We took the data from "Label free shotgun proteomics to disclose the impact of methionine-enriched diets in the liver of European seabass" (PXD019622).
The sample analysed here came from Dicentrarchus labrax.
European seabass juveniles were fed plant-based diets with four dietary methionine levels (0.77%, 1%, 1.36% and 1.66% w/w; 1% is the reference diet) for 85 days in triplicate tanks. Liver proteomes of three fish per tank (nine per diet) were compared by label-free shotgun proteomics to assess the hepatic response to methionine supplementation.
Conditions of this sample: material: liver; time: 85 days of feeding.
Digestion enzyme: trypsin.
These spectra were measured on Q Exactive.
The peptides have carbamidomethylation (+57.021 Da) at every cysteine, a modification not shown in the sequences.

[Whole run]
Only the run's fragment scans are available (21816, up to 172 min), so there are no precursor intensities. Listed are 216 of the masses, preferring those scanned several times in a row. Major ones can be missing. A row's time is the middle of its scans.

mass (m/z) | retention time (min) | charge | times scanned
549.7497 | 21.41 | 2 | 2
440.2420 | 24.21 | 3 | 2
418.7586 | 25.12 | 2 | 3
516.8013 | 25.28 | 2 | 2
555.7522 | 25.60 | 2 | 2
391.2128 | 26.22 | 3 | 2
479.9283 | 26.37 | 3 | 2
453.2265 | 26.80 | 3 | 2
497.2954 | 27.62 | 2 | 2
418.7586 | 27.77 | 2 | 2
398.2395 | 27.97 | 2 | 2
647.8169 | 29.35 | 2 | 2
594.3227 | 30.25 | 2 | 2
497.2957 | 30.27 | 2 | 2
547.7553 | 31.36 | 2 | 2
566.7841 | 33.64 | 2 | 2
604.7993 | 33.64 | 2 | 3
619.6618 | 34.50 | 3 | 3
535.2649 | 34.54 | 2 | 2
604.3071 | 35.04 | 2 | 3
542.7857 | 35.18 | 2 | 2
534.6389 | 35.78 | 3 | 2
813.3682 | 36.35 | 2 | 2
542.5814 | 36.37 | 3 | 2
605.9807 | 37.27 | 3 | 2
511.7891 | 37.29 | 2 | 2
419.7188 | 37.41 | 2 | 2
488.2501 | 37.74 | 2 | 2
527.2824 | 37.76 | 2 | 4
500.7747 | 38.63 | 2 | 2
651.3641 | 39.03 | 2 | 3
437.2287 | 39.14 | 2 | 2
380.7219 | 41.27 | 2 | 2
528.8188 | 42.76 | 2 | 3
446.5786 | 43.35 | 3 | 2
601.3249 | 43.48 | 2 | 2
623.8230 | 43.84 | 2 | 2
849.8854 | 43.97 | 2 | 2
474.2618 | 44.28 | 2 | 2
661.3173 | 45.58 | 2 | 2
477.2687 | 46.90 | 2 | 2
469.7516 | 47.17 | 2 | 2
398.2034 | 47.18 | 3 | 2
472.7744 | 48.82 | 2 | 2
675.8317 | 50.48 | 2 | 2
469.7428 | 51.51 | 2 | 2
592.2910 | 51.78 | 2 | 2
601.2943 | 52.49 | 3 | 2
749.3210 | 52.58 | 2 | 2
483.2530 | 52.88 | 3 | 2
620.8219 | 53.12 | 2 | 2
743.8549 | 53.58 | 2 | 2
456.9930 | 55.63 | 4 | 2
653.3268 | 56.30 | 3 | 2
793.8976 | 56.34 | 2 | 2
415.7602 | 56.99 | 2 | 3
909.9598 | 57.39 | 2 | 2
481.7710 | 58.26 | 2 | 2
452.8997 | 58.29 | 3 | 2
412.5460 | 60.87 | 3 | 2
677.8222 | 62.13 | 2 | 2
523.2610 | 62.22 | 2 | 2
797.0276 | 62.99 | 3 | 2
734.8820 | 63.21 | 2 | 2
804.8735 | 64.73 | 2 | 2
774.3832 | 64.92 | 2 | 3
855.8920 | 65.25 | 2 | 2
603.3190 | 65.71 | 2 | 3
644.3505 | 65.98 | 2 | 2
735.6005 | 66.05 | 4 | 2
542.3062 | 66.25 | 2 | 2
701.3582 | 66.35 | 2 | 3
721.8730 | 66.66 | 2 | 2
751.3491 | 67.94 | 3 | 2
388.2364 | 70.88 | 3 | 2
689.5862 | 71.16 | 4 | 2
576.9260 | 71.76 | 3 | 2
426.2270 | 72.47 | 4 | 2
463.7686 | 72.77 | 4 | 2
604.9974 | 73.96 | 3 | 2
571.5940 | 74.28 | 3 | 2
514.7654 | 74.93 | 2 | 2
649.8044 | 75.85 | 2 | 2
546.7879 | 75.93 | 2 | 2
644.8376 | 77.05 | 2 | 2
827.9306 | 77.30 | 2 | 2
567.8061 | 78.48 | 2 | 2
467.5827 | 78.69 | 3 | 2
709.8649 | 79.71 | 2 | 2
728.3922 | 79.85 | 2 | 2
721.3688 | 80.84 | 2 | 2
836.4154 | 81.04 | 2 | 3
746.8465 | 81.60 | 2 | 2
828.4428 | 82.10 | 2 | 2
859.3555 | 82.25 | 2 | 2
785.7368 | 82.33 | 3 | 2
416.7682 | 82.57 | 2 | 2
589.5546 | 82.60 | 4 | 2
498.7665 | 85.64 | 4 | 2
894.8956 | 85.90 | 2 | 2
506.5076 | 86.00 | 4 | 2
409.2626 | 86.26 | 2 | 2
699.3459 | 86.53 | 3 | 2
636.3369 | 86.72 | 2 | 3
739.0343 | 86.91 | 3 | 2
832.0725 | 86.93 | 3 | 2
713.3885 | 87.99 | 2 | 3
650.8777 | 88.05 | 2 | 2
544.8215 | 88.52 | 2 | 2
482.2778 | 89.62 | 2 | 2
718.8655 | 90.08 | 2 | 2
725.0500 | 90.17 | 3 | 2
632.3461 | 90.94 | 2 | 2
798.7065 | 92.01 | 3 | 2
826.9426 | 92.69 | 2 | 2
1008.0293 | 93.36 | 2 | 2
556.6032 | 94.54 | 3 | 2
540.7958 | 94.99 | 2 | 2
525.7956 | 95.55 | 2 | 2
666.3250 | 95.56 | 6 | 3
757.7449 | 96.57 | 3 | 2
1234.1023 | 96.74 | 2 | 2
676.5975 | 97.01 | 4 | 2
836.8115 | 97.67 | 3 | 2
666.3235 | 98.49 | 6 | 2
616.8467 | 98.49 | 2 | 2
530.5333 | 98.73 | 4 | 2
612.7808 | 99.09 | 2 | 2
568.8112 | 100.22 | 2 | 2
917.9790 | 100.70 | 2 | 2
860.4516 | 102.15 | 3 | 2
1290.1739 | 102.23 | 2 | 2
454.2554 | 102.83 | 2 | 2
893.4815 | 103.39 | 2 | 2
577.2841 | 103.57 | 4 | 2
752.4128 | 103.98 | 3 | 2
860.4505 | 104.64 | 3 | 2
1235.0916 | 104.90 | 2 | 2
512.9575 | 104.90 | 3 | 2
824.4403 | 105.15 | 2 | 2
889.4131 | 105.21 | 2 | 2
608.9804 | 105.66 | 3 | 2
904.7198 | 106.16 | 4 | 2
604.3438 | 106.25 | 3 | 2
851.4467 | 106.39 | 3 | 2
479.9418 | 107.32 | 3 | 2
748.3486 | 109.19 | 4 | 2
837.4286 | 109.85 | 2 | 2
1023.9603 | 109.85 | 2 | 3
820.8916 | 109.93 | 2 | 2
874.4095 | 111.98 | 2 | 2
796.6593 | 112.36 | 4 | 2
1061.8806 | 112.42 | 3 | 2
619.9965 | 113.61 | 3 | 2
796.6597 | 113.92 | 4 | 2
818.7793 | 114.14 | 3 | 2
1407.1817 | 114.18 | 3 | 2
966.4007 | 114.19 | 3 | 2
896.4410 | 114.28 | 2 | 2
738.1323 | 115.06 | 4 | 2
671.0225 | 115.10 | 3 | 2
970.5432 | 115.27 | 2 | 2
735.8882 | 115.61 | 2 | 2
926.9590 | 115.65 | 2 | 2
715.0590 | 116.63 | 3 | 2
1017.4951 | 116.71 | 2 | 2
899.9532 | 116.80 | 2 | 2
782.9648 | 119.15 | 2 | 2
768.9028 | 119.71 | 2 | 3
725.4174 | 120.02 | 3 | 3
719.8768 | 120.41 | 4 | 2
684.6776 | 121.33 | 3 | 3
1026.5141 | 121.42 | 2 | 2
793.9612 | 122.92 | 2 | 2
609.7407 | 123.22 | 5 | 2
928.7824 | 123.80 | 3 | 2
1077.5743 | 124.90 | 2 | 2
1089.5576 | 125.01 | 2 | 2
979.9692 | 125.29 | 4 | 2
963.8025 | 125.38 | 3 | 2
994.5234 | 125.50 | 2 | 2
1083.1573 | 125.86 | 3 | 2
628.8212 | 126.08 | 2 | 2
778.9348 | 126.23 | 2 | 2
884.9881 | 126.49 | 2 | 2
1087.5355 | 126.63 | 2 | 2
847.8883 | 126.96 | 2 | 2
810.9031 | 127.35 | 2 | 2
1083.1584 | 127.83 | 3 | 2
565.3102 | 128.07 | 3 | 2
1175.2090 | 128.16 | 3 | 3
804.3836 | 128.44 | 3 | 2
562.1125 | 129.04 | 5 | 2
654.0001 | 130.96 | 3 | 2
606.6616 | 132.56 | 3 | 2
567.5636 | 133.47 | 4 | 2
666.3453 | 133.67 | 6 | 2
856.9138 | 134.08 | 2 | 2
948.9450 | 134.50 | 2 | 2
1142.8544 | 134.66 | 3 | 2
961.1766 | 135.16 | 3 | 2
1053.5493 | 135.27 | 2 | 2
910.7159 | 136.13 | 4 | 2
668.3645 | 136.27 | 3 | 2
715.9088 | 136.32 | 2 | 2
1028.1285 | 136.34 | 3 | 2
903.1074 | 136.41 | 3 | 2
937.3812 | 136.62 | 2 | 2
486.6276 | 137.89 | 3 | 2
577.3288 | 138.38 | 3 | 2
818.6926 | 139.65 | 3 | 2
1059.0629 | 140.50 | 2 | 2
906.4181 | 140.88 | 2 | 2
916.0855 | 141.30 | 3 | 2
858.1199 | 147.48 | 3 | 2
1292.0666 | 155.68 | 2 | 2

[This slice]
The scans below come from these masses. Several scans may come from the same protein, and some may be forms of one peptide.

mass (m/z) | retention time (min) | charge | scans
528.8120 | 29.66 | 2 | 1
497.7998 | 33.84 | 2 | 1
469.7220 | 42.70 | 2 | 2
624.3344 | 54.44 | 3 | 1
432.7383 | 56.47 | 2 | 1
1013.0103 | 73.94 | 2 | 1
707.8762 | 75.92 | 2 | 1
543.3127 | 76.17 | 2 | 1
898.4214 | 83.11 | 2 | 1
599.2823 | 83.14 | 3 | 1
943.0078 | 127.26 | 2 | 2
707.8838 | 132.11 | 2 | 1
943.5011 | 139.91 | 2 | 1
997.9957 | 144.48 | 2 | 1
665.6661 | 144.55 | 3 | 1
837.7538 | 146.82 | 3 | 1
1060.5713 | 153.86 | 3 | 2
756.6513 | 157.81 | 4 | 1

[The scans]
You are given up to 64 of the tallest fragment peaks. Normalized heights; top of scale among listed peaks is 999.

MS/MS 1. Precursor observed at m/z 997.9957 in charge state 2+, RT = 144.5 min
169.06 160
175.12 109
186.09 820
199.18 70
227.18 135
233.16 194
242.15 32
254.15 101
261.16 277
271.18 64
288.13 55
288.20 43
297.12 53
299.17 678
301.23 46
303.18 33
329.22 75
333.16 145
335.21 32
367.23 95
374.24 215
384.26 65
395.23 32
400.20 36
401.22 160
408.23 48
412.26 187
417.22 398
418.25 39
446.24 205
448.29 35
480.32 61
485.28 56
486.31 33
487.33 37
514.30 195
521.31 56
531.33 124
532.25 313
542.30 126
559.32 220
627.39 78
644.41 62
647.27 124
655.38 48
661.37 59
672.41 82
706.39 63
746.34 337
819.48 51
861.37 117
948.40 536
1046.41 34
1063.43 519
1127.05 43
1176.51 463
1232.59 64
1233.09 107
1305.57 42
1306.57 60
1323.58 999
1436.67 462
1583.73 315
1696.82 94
Annotated peaks: y(1) +R 175.12, y(2) +Q 303.18, y(3) +N 417.22, y(4) +D 532.25, y(5) +D 647.27, y(6) +V 746.34, y(7) +D 861.37, y(8) +S 948.40, y(9) +D 1063.43, y(10) +I 1176.51, y(11) +F 1323.58, y(12) +I 1436.67, y(13) +F 1583.73, y(14) +L 1696.82, b(2) +GQ 186.09, b(3) +I 299.17, b(4) +L 412.26, b(5) +F 559.32, b(6) +I 672.41, b(7) +F 819.48, y(3)-NH3 400.20, y(9)-NH3 1046.41, y(11)-H2O 1305.57, b(2)-NH3 169.06, b(4)-NH3 395.23, b(5)-NH3 542.30, b(6)-NH3 655.38, a(3) 271.18, a(4) 384.26, a(5) 531.33, a(6) 644.41, internal IL-CO 199.18, internal IL 227.18, internal LF-CO 233.16, internal QI 242.15, internal LF 261.16, internal ILF 374.24, internal FIF 408.23, internal ILFI 487.33, internal LFIF 521.31, y(11)-H2O isotope 1306.57
What it could be:
#1 GQILFIFIDSDVDDNQR - 0.99
Protein: Protein disulfide-isomerase (PDI, U3LS30)

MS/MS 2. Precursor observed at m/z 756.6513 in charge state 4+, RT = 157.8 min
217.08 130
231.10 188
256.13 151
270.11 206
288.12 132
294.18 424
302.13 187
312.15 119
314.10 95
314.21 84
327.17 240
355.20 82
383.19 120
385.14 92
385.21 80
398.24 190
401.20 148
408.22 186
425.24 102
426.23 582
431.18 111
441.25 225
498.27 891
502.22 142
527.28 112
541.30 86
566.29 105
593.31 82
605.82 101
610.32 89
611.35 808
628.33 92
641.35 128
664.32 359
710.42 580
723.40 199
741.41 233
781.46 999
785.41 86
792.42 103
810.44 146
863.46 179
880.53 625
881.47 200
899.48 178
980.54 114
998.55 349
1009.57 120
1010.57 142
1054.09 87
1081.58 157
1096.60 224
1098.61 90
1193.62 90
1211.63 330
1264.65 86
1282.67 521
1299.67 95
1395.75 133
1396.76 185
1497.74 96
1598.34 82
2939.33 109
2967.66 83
Annotated peaks: y(2) +FK 294.18, y(3) +F 441.25, y(4) +G 498.27, y(5) +I 611.35, y(6) +V 710.42, y(7) +A 781.46, y(8) +V 880.53, y(9) +E 1009.57, y(10) +S 1096.60, y(11) +D 1211.63, y(12) +A 1282.67, y(13) +I 1395.75, b(3) +TGP 256.13, b(4) +A 327.17, b(5) +V 426.23, b(6) +T 527.28, b(7) +T 628.33, b(8) +L 741.41, b(10) +SA 899.48, b(11) +V 998.55, b(14) +TEA 1299.67, y(11)-H2O 1193.62, y(12)-H2O 1264.65, b(5)-H2O 408.22, b(7)-H2O 610.32, b(8)-H2O 723.40, b(9)-H2O 810.44, b(10)-H2O 881.47, b(11)-H2O 980.54, b(12)-H2O 1081.58, b(16)-H2O 1497.74, a(5) 398.24, internal ES 217.08, internal TE 231.10, internal AES-H2O 270.11, internal AES 288.12, internal TEA 302.13, internal SLI 314.21, internal AVTE 401.20, internal TEAE 431.18, y(9) isotope 1010.57, y(13) isotope 1396.76
What it could be:
#1 TGPAVTTLSAVTEAESLIADSEVAVIGFFK - 0.99
Protein: Protein disulfide-isomerase (PDI, U3LS30)

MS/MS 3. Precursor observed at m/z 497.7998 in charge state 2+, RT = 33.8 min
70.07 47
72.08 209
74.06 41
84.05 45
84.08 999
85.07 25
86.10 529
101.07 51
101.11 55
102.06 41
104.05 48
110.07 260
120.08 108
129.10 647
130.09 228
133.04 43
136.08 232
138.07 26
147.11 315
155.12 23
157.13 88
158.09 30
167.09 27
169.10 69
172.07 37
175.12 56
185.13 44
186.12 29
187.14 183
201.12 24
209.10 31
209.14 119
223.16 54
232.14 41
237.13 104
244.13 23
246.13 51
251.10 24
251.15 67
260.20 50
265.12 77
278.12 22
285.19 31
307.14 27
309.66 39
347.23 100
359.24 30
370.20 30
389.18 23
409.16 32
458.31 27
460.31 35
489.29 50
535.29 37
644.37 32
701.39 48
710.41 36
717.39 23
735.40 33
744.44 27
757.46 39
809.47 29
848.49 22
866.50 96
Annotated peaks: y(1) +K 147.11, y(2) +L 260.20, y(3) +S 347.23, y(4) +I 460.31, y(6) +SY 710.41, y(7) +V 809.47, y(8) +G 866.50, b(2) +KG 186.12, b(3) +V 285.19, b(5) +SY 535.29, b(7) +IS 735.40, b(8) +L 848.49, y(1)-H2O 129.10, y(1)-NH3 130.09, b(2)-NH3 169.10, b(7)-H2O 717.39, a(1) 101.11, precursor-NH3++ 489.29, internal GVS 244.13, imm(V) 72.08, imm(K-NH3) 84.08, imm(L/I) 86.10, imm(Y) 136.08
What it could be:
#1 KGVSYISLK - 0.99
Protein: H15 domain-containing protein (A0A8P4G9L9)

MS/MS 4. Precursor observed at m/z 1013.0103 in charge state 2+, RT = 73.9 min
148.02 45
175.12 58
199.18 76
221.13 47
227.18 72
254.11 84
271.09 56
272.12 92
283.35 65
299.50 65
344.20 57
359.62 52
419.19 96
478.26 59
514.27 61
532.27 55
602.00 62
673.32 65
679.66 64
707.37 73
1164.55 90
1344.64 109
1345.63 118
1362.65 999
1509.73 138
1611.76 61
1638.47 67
Annotated peaks: y(1) +R 175.12, y(4) +TTT 478.26, y(12) 1164.55, y(14) +PT 1362.65, y(15) +F 1509.73, b(2) +LI 227.18, y(14)-H2O 1344.64, y(14)-NH3 1345.63, y(14)-NH3++ 673.32, a(2) 199.18
What it could be:
#1 LISTTFPTGGTGGEVETTTR - 0.90
Protein: arylamine N-acetyltransferase (LOC127369476, A0A8P4G610)

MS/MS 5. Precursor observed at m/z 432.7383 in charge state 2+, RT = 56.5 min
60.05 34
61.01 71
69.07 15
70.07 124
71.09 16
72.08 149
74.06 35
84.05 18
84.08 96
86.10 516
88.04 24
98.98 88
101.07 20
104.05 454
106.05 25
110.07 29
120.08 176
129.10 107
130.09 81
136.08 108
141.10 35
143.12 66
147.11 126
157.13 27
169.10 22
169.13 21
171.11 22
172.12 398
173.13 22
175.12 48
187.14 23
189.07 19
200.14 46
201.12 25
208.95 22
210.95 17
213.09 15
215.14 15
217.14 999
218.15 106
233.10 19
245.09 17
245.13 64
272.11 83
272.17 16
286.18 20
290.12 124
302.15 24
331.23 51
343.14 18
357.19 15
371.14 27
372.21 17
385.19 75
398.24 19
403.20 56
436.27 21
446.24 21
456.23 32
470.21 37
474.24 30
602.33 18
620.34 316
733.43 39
Annotated peaks: y(1) +K 147.11, y(2) +A 218.15, y(3) +L 331.23, y(6) +GMT 620.34, y(7) +I 733.43, b(2) +MI 245.13, b(3) +G 302.15, y(1)-H2O 129.10, y(1)-NH3 130.09, y(2)-H2O 200.14, y(2)-NH3 201.12, y(6)-H2O 602.33, a(2) 217.14, internal IG-CO 143.12, internal IG 171.11, internal TL-CO 187.14, internal GM 189.07, internal TL 215.14, internal MT 233.10, internal GMT-H2O 272.11, internal TLA 286.18, internal GMT 290.12, internal IGMT 403.20, imm(T) 74.06, imm(K-NH3) 84.08, imm(L/I) 86.10, imm(M) 104.05
What it could be:
#1 MIGMTLAK - 0.98
Protein: Enoyl CoA hydratase domain containing 2 (echdc2, A0A8P4G9I0)

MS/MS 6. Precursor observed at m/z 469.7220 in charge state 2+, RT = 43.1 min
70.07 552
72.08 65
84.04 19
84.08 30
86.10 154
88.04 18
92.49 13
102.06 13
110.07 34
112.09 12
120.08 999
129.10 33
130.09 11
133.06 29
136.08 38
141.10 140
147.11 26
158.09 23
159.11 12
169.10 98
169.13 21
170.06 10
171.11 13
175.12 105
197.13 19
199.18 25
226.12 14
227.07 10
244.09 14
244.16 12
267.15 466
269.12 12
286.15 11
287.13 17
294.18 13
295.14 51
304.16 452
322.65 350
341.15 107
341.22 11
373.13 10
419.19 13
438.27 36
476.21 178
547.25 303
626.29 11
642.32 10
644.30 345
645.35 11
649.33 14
Annotated peaks: y(1) +R 175.12, y(2) +E 304.16, y(3) +D 419.19, y(4) +G 476.21, y(5) +A 547.25, y(6) +P 644.30, y(6)++ 322.65, b(2) +FF 295.14, y(1)-NH3 158.09, y(2)-H2O 286.15, y(2)-NH3 287.13, y(6)-H2O 626.29, a(2) 267.15, internal PA-CO 141.10, internal PA 169.10, internal PAG 226.12, internal AGD 244.09, internal PAGD 341.15, internal AGDE 373.13, imm(P) 70.07, imm(E-H2O) 84.04, imm(D) 88.04, imm(E) 102.06, imm(R-NH3) 112.09, imm(F) 120.08
What it could be:
#1 FFPAGDER - 0.99
Protein: Protein disulfide-isomerase (PDI, U3LS30)

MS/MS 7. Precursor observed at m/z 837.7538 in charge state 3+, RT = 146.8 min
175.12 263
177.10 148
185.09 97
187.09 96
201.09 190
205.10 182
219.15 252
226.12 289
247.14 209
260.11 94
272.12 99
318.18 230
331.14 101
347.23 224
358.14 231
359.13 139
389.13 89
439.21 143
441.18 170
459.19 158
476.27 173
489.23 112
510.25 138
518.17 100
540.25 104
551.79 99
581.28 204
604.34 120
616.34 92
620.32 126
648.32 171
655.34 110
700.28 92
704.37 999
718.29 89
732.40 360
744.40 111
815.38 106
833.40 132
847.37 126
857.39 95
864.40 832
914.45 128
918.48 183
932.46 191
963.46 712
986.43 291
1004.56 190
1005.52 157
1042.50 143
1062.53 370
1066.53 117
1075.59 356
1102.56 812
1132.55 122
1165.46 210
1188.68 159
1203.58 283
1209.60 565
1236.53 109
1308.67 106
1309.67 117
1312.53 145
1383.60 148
Annotated peaks: y(3) +TVK 347.23, y(4) +E 476.27, y(6) +PM 704.37, y(7) +C 864.40, y(8) +V 963.46, y(9) +V 1062.53, y(10) +F 1209.60, y(11) +V 1308.67, b(2) +GF 205.10, b(3) +L 318.18, b(6) +CGL 648.32, b(9) +GAG 833.40, b(10) +V 932.46, b(12) +AE 1132.55, b(13) +A 1203.58, y(7)-NH3 847.37, b(2)-H2O 187.09, b(9)-H2O 815.38, b(10)-H2O 914.45, a(2) 177.10, a(6) 620.32, internal AE 201.09, internal VF-CO 219.15, internal VF 247.14, internal VC 260.11, internal AEA 272.12, internal LCG 331.14, internal PME 358.14, internal CPM 389.13, internal PMET 459.19, internal CPME 518.17, y(11) isotope 1309.67
What it could be:
#1 GFLCGLGAGVAEAVFVVCPMETVK - 0.99
Protein: Uncharacterized protein (slc25a1b, A0A8P4GNK8)

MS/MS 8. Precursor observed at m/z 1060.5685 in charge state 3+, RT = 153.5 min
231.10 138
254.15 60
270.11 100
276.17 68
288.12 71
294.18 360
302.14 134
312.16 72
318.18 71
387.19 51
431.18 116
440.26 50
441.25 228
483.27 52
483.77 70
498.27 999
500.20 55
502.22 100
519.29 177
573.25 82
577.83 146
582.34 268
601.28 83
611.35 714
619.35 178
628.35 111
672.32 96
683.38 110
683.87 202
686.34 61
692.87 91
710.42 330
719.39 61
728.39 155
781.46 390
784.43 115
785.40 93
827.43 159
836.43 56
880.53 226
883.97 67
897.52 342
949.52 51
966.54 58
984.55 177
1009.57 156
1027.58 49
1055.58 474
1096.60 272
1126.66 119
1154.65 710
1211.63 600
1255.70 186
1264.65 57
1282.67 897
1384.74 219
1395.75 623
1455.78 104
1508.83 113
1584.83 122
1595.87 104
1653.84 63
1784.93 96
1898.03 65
Relative to scan 2, the neutral mass is about 156.11 Da heavier. The peaks in common include scan 2's y(6), y(7), y(8), y(9), y(10), y(11), y(12) and y(13). Moved by the same mass: that scan's b(4) to 483.27 (b(5) here), b(5) to 582.34 (b(6) here), b(6) to 683.38 (b(7) here), b(7) to 784.43 (b(8) here), b(8) to 897.52 (b(9) here).
Annotated peaks: y(2) +FK 294.18, y(3) +F 441.25, y(4) +G 498.27, y(5) +I 611.35, y(6) +V 710.42, y(7) +A 781.46, y(8) +V 880.53, y(9) +E 1009.57, y(10) +S 1096.60, y(11) +D 1211.63, y(12) +A 1282.67, y(13) +I 1395.75, y(14) +L 1508.83, y(15) +S 1595.87, b(5) 483.27, b(6) +V 582.34, b(7) +T 683.38, b(8) +T 784.43, b(9) +L 897.52, b(10) +S 984.55, b(11) +A 1055.58, b(12) +V 1154.65, b(12)++ 577.83, b(13) +T 1255.70, b(13)++ 628.35, b(14) +E 1384.74, b(14)++ 692.87, b(15) +A 1455.78, b(15)++ 728.39, b(16) +E 1584.83, b(17)++ +S 836.43, b(18) +L 1784.93, b(19) +I 1898.03, b(19)++ 949.52, y(2)-H2O 276.17, y(12)-H2O 1264.65, b(9)-H2O++ 440.26, b(10)-H2O 966.54, b(10)-H2O++ 483.77, b(11)-H2O++ 519.29, b(13)-H2O++ 619.35, b(14)-H2O++ 683.87, b(15)-H2O++ 719.39, b(17)-H2O 1653.84, b(17)-H2O++ 827.43, b(18)-H2O++ 883.97, a(11) 1027.58, a(12) 1126.66, internal TE 231.10, internal AES-H2O 270.11, internal AES 288.12, internal TEA 302.14, internal IGF 318.18, internal IADS 387.19, internal TEAE 431.18
What it could be:
#1 RTGPAVTTLSAVTEAESLIADSEVAVIGFFK - 0.99
Protein: Protein disulfide-isomerase (PDI, U3LS30)

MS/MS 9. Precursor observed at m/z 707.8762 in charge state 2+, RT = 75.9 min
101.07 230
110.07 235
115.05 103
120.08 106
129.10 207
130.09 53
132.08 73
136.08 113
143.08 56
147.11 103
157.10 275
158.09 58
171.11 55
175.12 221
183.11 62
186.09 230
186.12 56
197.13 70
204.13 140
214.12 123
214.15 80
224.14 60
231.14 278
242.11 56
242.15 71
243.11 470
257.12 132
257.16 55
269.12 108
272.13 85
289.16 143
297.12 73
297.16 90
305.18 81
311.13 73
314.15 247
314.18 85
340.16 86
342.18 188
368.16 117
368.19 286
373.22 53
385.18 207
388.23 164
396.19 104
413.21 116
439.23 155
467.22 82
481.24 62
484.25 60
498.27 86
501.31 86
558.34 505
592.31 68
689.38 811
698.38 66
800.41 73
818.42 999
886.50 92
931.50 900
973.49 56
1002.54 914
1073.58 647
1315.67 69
Annotated peaks: y(1) +R 175.12, y(2) +N 289.16, y(3) +V 388.23, y(4) +L 501.31, y(5) +G 558.34, y(6) +M 689.38, y(7) +E 818.42, y(8) +L 931.50, y(9) +A 1002.54, y(10) +A 1073.58, y(13) +GGQ 1315.67, b(2) +VG 157.10, b(3) +G 214.12, b(4) +Q 342.18, b(5) +A 413.21, b(6) +A 484.25, y(1)-NH3 158.09, y(2)-NH3 272.13, y(7)-H2O 800.41, y(11)-H2O++ 592.31, b(5)-NH3 396.19, b(6)-NH3 467.22, a(2) 129.10, a(3) 186.12, a(4) 314.18, internal GG 115.05, internal AA 143.08, internal GL 171.11, internal GQ 186.09, internal GGQ 243.11, internal GQA 257.12, internal GGQA 314.15, imm(Q) 101.07
What it could be:
#1 VGGQAALEMGLVNR - 0.99
Protein: Enoyl CoA hydratase domain containing 2 (echdc2, A0A8P4G9I0)

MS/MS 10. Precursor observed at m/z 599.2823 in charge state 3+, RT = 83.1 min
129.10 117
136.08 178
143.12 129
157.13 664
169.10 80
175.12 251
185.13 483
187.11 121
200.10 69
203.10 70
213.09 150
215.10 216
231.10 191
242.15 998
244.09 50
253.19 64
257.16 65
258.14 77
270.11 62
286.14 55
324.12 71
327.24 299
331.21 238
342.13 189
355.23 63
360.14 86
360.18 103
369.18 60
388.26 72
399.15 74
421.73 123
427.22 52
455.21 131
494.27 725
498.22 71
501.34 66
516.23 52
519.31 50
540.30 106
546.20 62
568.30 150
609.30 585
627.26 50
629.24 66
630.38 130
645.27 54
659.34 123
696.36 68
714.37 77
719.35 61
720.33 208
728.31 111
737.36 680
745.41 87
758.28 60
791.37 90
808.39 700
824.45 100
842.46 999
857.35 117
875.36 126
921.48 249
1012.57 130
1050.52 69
Annotated peaks: y(1) +R 175.12, y(3) +GV 331.21, y(4) +Y 494.27, y(5) +D 609.30, y(6) +Q 737.36, y(7) +A 808.39, y(8) +L 921.48, y(9) +E 1050.52, y(14)++ 791.37, b(2) +VD 215.10, b(3) +A 286.14, b(5) +TE 516.23, b(6) +E 645.27, b(8) +TE 875.36, y(2)-NH3 257.16, y(6)-H2O 719.35, y(6)-NH3 720.33, y(6)-H2O++ 360.18, b(5)-H2O 498.22, b(6)-H2O 627.26, b(7)-H2O 728.31, b(8)-H2O 857.35, a(2) 187.11, a(3) 258.14, internal LA-CO 157.13, internal LA 185.13, internal AQ 200.10, internal TE-CO 203.10, internal TE-H2O 213.09, internal TE 231.10, internal QD 244.09, internal TEE-H2O 342.13, internal TEE 360.14, imm(Y) 136.08
What it could be:
#1 VDATEETELAQDYGVR - 0.99
Protein: Protein disulfide-isomerase (PDI, U3LS30)

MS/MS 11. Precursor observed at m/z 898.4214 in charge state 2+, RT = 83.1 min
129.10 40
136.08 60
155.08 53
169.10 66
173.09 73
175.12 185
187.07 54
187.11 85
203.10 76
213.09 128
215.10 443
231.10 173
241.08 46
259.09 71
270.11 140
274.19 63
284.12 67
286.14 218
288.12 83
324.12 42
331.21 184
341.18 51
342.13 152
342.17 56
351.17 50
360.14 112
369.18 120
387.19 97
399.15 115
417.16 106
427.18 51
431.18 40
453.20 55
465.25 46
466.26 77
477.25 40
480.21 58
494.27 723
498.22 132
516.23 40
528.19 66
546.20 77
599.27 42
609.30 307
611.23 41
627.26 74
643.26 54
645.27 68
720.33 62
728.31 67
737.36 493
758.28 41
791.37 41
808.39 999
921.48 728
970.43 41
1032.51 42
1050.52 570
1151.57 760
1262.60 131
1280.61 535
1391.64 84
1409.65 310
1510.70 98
The same neutral mass as scan 10, in a different charge state and at about the same time. Recurring here: scan 10's y(3), y(4), y(5), y(6), y(7), y(8), y(9) and y(14)++.
Annotated peaks: y(1) +R 175.12, y(2) +V 274.19, y(3) +G 331.21, y(4) +Y 494.27, y(5) +D 609.30, y(6) +Q 737.36, y(7) +A 808.39, y(8) +L 921.48, y(9) +E 1050.52, y(10) +T 1151.57, y(11) +E 1280.61, y(12) +E 1409.65, y(13) +T 1510.70, y(14)++ +A 791.37, b(2) +VD 215.10, b(3) +A 286.14, b(4) +T 387.19, b(5) +E 516.23, b(6) +E 645.27, y(4)-NH3 477.25, y(6)-NH3 720.33, y(9)-H2O 1032.51, y(11)-H2O 1262.60, y(12)-H2O 1391.64, b(4)-H2O 369.18, b(5)-H2O 498.22, b(6)-H2O 627.26, b(7)-H2O 728.31, b(9)-H2O 970.43, a(2) 187.11, internal AT-H2O 155.08, internal AT 173.09, internal DA 187.07, internal TE-CO 203.10, internal TE-H2O 213.09, internal TE 231.10, internal EE-H2O 241.08, internal EE 259.09, internal DAT-H2O 270.11, internal DAT 288.12, internal TEE-H2O 342.13, internal TEE 360.14, internal DATE 417.16, internal ATEE 431.18, imm(Y) 136.08
What it could be:
#1 VDATEETELAQDYGVR - 0.99
Protein: Protein disulfide-isomerase (PDI, U3LS30)

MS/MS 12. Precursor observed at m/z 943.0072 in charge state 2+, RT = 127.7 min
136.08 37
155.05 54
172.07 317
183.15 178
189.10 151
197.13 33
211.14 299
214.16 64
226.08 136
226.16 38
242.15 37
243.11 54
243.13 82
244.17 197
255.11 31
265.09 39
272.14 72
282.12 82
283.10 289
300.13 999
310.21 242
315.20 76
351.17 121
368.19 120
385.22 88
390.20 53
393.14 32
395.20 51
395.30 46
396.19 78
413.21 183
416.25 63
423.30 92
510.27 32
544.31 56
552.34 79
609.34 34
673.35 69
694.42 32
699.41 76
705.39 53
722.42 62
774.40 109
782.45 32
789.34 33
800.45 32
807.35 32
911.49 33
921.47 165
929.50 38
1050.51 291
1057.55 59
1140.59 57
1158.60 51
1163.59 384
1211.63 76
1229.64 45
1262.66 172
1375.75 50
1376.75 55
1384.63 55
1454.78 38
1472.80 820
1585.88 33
Annotated peaks: y(2) +PK 244.17, y(3) +A 315.20, y(4) +T 416.25, y(5) +Q 544.31, y(6) +E 673.35, y(7) +T 774.40, y(8) +F 921.47, y(9) +E 1050.51, y(10) +I 1163.59, y(11) +V 1262.66, y(12) +L 1375.75, y(13) +P 1472.80, y(14) +L 1585.88, b(2) +GN 172.07, b(3) +Q 300.13, b(4) +L 413.21, b(5) +P 510.27, b(7) +LV 722.42, y(2)-H2O 226.16, y(13)-H2O 1454.78, b(2)-NH3 155.05, b(3)-H2O 282.12, b(3)-NH3 283.10, b(4)-H2O 395.20, b(4)-NH3 396.19, b(7)-NH3 705.39, a(3) 272.14, a(4) 385.22, a(7) 694.42, internal LP-CO 183.15, internal LP 211.14, internal QL-CO 214.16, internal QL 242.15, internal NQ 243.11, internal IE 243.13, internal PLV 310.21, internal IEF 390.20, internal LPLV 423.30, internal PLVIE 552.34, internal PLVIEF 699.41, y(12) isotope 1376.75
What it could be:
#1 GNQLPLVIEFTEQTAPK - 0.99
Protein: Protein disulfide-isomerase (PDI, U3LS30)

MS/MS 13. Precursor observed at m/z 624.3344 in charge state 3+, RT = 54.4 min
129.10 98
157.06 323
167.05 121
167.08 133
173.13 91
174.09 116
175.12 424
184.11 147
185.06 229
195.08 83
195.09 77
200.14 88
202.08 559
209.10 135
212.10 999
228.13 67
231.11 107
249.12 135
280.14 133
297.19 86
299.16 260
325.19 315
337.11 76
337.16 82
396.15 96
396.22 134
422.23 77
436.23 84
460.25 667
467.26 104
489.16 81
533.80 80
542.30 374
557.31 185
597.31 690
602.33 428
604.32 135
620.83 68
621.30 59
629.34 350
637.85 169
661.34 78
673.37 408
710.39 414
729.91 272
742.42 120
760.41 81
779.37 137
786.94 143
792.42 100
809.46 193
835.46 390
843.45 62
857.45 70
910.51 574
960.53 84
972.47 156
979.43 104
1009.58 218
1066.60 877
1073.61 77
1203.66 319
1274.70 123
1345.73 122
Annotated peaks: y(1) +R 175.12, y(4) +GLD 460.25, y(5)++ +H 299.16, y(6) +L 710.39, y(7) +V 809.46, y(8) +T 910.51, y(9) +V 1009.58, y(10) +G 1066.60, y(10)++ 533.80, y(11) +H 1203.66, y(11)++ 602.33, y(13) +AA 1345.73, y(13)++ 673.37, y(14)++ +I 729.91, y(15)++ +N 786.94, y(16)++ +P 835.46, y(16)+++ 557.31, b(2) +SN 202.08, b(13)++ 637.85, b(2)-NH3 185.06, b(4)-NH3 396.15, b(13)-NH3++ 629.34, a(2) 174.09, internal NP-CO 184.11, internal HG 195.09, internal NI-CO 200.14, internal AH 209.10, internal NP 212.10, internal NI 228.13, internal AAH 280.14, internal PNI 325.19, internal AAHG 337.16, internal PNIA 396.22, internal PNIAA 467.26, internal PNIAAH 604.32
What it could be:
#1 SNPNIAAHGVTVLHGLDR - 0.99
Protein: Hemoglobin beta embryonic-2 (LOC127373149, A0A1L6V011) (or a close relative)

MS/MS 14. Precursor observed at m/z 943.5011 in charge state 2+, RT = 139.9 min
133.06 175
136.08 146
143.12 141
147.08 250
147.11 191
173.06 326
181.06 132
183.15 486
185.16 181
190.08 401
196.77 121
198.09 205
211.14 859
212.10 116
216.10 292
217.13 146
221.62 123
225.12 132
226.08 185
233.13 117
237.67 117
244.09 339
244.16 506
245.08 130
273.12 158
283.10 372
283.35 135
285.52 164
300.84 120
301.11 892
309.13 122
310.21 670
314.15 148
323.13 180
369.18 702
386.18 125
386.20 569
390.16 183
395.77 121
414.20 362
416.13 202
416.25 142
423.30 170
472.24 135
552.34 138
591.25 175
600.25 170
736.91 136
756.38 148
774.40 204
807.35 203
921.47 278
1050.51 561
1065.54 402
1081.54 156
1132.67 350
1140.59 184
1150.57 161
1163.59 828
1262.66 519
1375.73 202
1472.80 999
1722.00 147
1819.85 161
Against scan 12, the neutral mass is about 0.99 Da heavier. Recurring here: that scan's y(4), y(7), y(8), y(9), y(10), y(11), y(12) and y(13). Shifted by that mass: scan 12's b(2) to 173.06, b(3) to 301.11, b(4) to 414.20.
Annotated peaks: y(1) +K 147.11, y(2) +P 244.16, y(4) +TA 416.25, y(7) +TEQ 774.40, y(8) +F 921.47, y(9) +E 1050.51, y(10) +I 1163.59, y(11) +V 1262.66, y(12) +L 1375.73, y(13) +P 1472.80, y(13)++ 736.91, b(2) +GN(+0.98) 173.06, b(3) +Q 301.11, b(4) +L 414.20, y(7)-H2O 756.38, b(3)-H2O 283.10, a(3) 273.12, a(4) 386.20, internal PLV 310.21, internal LPLV 423.30, internal PLVIE 552.34
What it could be:
#1 GN(+0.98)QLPLVIEFTEQTAPK - 0.98
Protein: Protein disulfide-isomerase (PDI, U3LS30)

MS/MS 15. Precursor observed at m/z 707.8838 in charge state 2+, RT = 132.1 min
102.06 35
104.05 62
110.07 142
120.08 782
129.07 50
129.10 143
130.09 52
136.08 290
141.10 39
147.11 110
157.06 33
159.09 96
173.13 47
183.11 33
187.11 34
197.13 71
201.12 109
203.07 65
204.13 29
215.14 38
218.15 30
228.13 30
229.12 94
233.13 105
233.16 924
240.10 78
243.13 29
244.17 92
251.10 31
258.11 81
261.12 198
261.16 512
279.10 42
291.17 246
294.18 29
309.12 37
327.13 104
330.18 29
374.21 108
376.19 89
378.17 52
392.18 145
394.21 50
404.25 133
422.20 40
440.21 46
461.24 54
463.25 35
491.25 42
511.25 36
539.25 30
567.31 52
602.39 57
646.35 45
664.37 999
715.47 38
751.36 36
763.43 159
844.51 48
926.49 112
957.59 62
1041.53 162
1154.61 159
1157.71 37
Annotated peaks: none
What it could be: unknown
Some peaks fit a peptide that may have been co-isolated: EQSILELGTLLAK/2 at m/z 707.91, with y(1) 147.11, y(2) 218.15, b(2) 258.11, y(6) 602.39, y(7) 715.47, y(8) 844.51, y(9) 957.59, y(11) 1157.71

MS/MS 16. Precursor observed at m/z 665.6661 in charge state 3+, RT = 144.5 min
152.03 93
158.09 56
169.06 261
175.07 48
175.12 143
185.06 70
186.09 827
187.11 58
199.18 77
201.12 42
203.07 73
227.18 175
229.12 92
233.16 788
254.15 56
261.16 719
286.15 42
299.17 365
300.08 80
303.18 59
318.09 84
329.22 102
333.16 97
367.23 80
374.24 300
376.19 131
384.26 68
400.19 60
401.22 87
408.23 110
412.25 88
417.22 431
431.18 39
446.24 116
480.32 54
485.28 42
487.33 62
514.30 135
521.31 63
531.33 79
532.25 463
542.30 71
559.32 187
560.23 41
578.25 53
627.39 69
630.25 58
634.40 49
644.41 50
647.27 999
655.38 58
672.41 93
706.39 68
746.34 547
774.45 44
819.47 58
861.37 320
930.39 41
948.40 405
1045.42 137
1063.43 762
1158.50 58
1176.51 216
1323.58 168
The same neutral mass as scan 1, at another charge and at about the same time. Shared peaks include scan 1's y(4), y(5), y(6), y(7), y(8), y(9), y(10) and y(11).
Annotated peaks: y(1) +R 175.12, y(2) +Q 303.18, y(3) +N 417.22, y(4) +D 532.25, y(5) +D 647.27, y(6) +V 746.34, y(7) +D 861.37, y(8) +S 948.40, y(9) +D 1063.43, y(10) +I 1176.51, y(11) +F 1323.58, b(2) +GQ 186.09, b(3) +I 299.17, b(4) +L 412.25, b(5) +F 559.32, b(6) +I 672.41, b(7) +F 819.47, y(2)-NH3 286.15, y(3)-NH3 400.19, y(5)-NH3 630.25, y(8)-H2O 930.39, y(9)-H2O 1045.42, y(10)-H2O 1158.50, b(2)-NH3 169.06, b(5)-NH3 542.30, b(6)-NH3 655.38, a(2) 158.09, a(4) 384.26, a(5) 531.33, a(6) 644.41, internal DS-CO 175.07, internal DS-H2O 185.06, internal IL-CO 199.18, internal ID-CO 201.12, internal DS 203.07, internal IL 227.18, internal ID 229.12, internal LF-CO 233.16, internal LF 261.16, internal DSD-H2O 300.08, internal DSD 318.09, internal ILF 374.24, internal FID 376.19, internal FIF 408.23, internal IDSD 431.18, internal ILFI 487.33, internal LFIF 521.31
What it could be:
#1 GQILFIFIDSDVDDNQR - 0.99
Protein: Protein disulfide-isomerase (PDI, U3LS30)

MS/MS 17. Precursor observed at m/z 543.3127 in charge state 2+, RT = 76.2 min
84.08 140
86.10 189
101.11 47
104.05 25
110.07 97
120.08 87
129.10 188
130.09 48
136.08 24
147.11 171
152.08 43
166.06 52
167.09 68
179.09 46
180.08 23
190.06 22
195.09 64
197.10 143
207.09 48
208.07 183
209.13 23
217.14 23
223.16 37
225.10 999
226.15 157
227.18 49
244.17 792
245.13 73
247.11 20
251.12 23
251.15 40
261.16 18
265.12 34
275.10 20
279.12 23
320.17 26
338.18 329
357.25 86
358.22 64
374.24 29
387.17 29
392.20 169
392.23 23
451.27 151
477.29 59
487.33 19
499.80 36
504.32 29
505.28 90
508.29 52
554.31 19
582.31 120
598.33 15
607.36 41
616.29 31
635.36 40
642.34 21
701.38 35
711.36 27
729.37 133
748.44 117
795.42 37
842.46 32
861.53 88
Annotated peaks: y(1) +K 147.11, y(2) +P 244.17, y(3) +L 357.25, y(4) +F 504.32, y(5) +M 635.36, y(6) +L 748.44, y(7) +I 861.53, y(8)++ +H 499.80, b(2) +SH 225.10, b(3) +I 338.18, b(4) +L 451.27, b(5) +M 582.31, b(6) +F 729.37, b(7) +L 842.46, y(1)-H2O 129.10, y(1)-NH3 130.09, y(2)-H2O 226.15, b(2)-H2O 207.09, b(3)-H2O 320.17, b(6)-H2O 711.36, a(2) 197.10, a(5) 554.31, a(6) 701.38, internal LM-CO 217.14, internal HI-CO 223.16, internal IL 227.18, internal LM 245.13, internal MF-CO 251.12, internal HI 251.15, internal FL 261.16, internal MF 279.12, internal ILM 358.22, internal LMF 392.20, internal ILMF 505.28, imm(K-NH3) 84.08, imm(L/I) 86.10, imm(K) 101.11, imm(M) 104.05, imm(H) 110.07, imm(F) 120.08
What it could be:
#1 SHILMFLPK - 0.99
Protein: Protein disulfide-isomerase (PDI, U3LS30)

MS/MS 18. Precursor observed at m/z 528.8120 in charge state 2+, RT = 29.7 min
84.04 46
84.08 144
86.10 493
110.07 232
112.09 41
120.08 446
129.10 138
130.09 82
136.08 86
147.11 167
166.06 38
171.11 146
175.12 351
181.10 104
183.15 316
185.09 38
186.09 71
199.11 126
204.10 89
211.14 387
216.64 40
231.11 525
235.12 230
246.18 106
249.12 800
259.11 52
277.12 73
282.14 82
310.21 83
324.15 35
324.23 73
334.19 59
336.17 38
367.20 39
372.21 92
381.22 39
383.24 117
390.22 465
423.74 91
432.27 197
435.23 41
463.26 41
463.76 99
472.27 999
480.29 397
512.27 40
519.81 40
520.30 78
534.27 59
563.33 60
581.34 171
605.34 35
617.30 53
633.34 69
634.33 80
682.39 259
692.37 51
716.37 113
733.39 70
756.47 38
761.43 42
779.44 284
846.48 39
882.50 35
Annotated peaks: y(1) +R 175.12, y(3) +TR 432.27, y(5) +SD 634.33, y(6) +V 733.39, y(6)++ 367.20, y(7) +L 846.48, y(7)++ 423.74, y(8)++ +P 472.27, b(2) +IP 211.14, b(3) +L 324.23, b(8) 882.50, y(5)-NH3 617.30, y(6)-NH3 716.37, y(8)-H2O++ 463.26, y(8)-NH3++ 463.76, a(2) 183.15, precursor-H2O++ 519.81, precursor-NH3++ 520.30, internal PLV 310.21, internal PLVSD 512.27, imm(L/I) 86.10, imm(R-NH3) 112.09
What it could be:
#1 IPLVSDTRR - 0.99
Protein: thioredoxin-dependent peroxiredoxin (A0A8J9S2M9)
Probable second peptide in the scan: EFPTTPHVK/2 at m/z 528.28, with y(1) 147.11, y(2) 246.18, b(2) 277.12, y(3) 383.24, y(4) 480.29, y(5) 581.34, y(6) 682.39, y(7) 779.44

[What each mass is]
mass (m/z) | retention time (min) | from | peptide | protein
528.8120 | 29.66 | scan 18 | IPLVSDTRR | thioredoxin-dependent peroxiredoxin (A0A8J9S2M9)
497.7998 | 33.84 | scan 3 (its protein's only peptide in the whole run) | KGVSYISLK | H15 domain-containing protein (A0A8P4G9L9) (rests on one peptide)
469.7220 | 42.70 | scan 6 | FFPAGDER | PDI
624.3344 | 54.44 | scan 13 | SNPNIAAHGVTVLHGLDR | Hemoglobin beta embryonic-2 (A0A1L6V011) (or a close relative)
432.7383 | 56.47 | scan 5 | MIGMTLAK | echdc2
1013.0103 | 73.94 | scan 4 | LISTTFPTGGTGGEVETTTR | arylamine N-acetyltransferase (A0A8P4G610)
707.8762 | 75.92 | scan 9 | VGGQAALEMGLVNR | echdc2
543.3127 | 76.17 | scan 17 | SHILMFLPK | PDI
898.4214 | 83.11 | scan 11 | VDATEETELAQDYGVR | PDI
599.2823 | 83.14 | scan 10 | VDATEETELAQDYGVR | PDI
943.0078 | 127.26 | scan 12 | GNQLPLVIEFTEQTAPK | PDI
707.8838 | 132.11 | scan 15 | unlabelled | -
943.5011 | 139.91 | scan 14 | GN(+0.98)QLPLVIEFTEQTAPK | PDI
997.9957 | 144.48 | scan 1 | GQILFIFIDSDVDDNQR | PDI
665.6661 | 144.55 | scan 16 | GQILFIFIDSDVDDNQR | PDI
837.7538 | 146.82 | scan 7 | GFLCGLGAGVAEAVFVVCPMETVK | slc25a1b
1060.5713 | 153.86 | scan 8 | RTGPAVTTLSAVTEAESLIADSEVAVIGFFK | PDI
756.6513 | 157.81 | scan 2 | TGPAVTTLSAVTEAESLIADSEVAVIGFFK | PDI

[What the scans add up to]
- Scans 1, 2, 6, 8, 10, 11, 12, 14, 16 and 17: 7 peptides of Protein disulfide-isomerase (PDI, U3LS30). These scans cover residues 80-95, 130-160, 229-245, 253-261, 282-298 and 443-450 of its 513 residues.
- Scans 5 and 9: 2 peptides of Enoyl CoA hydratase domain containing 2 (echdc2, A0A8P4G9I0). These scans cover residues 220-227 and 236-249 of its 332 residues.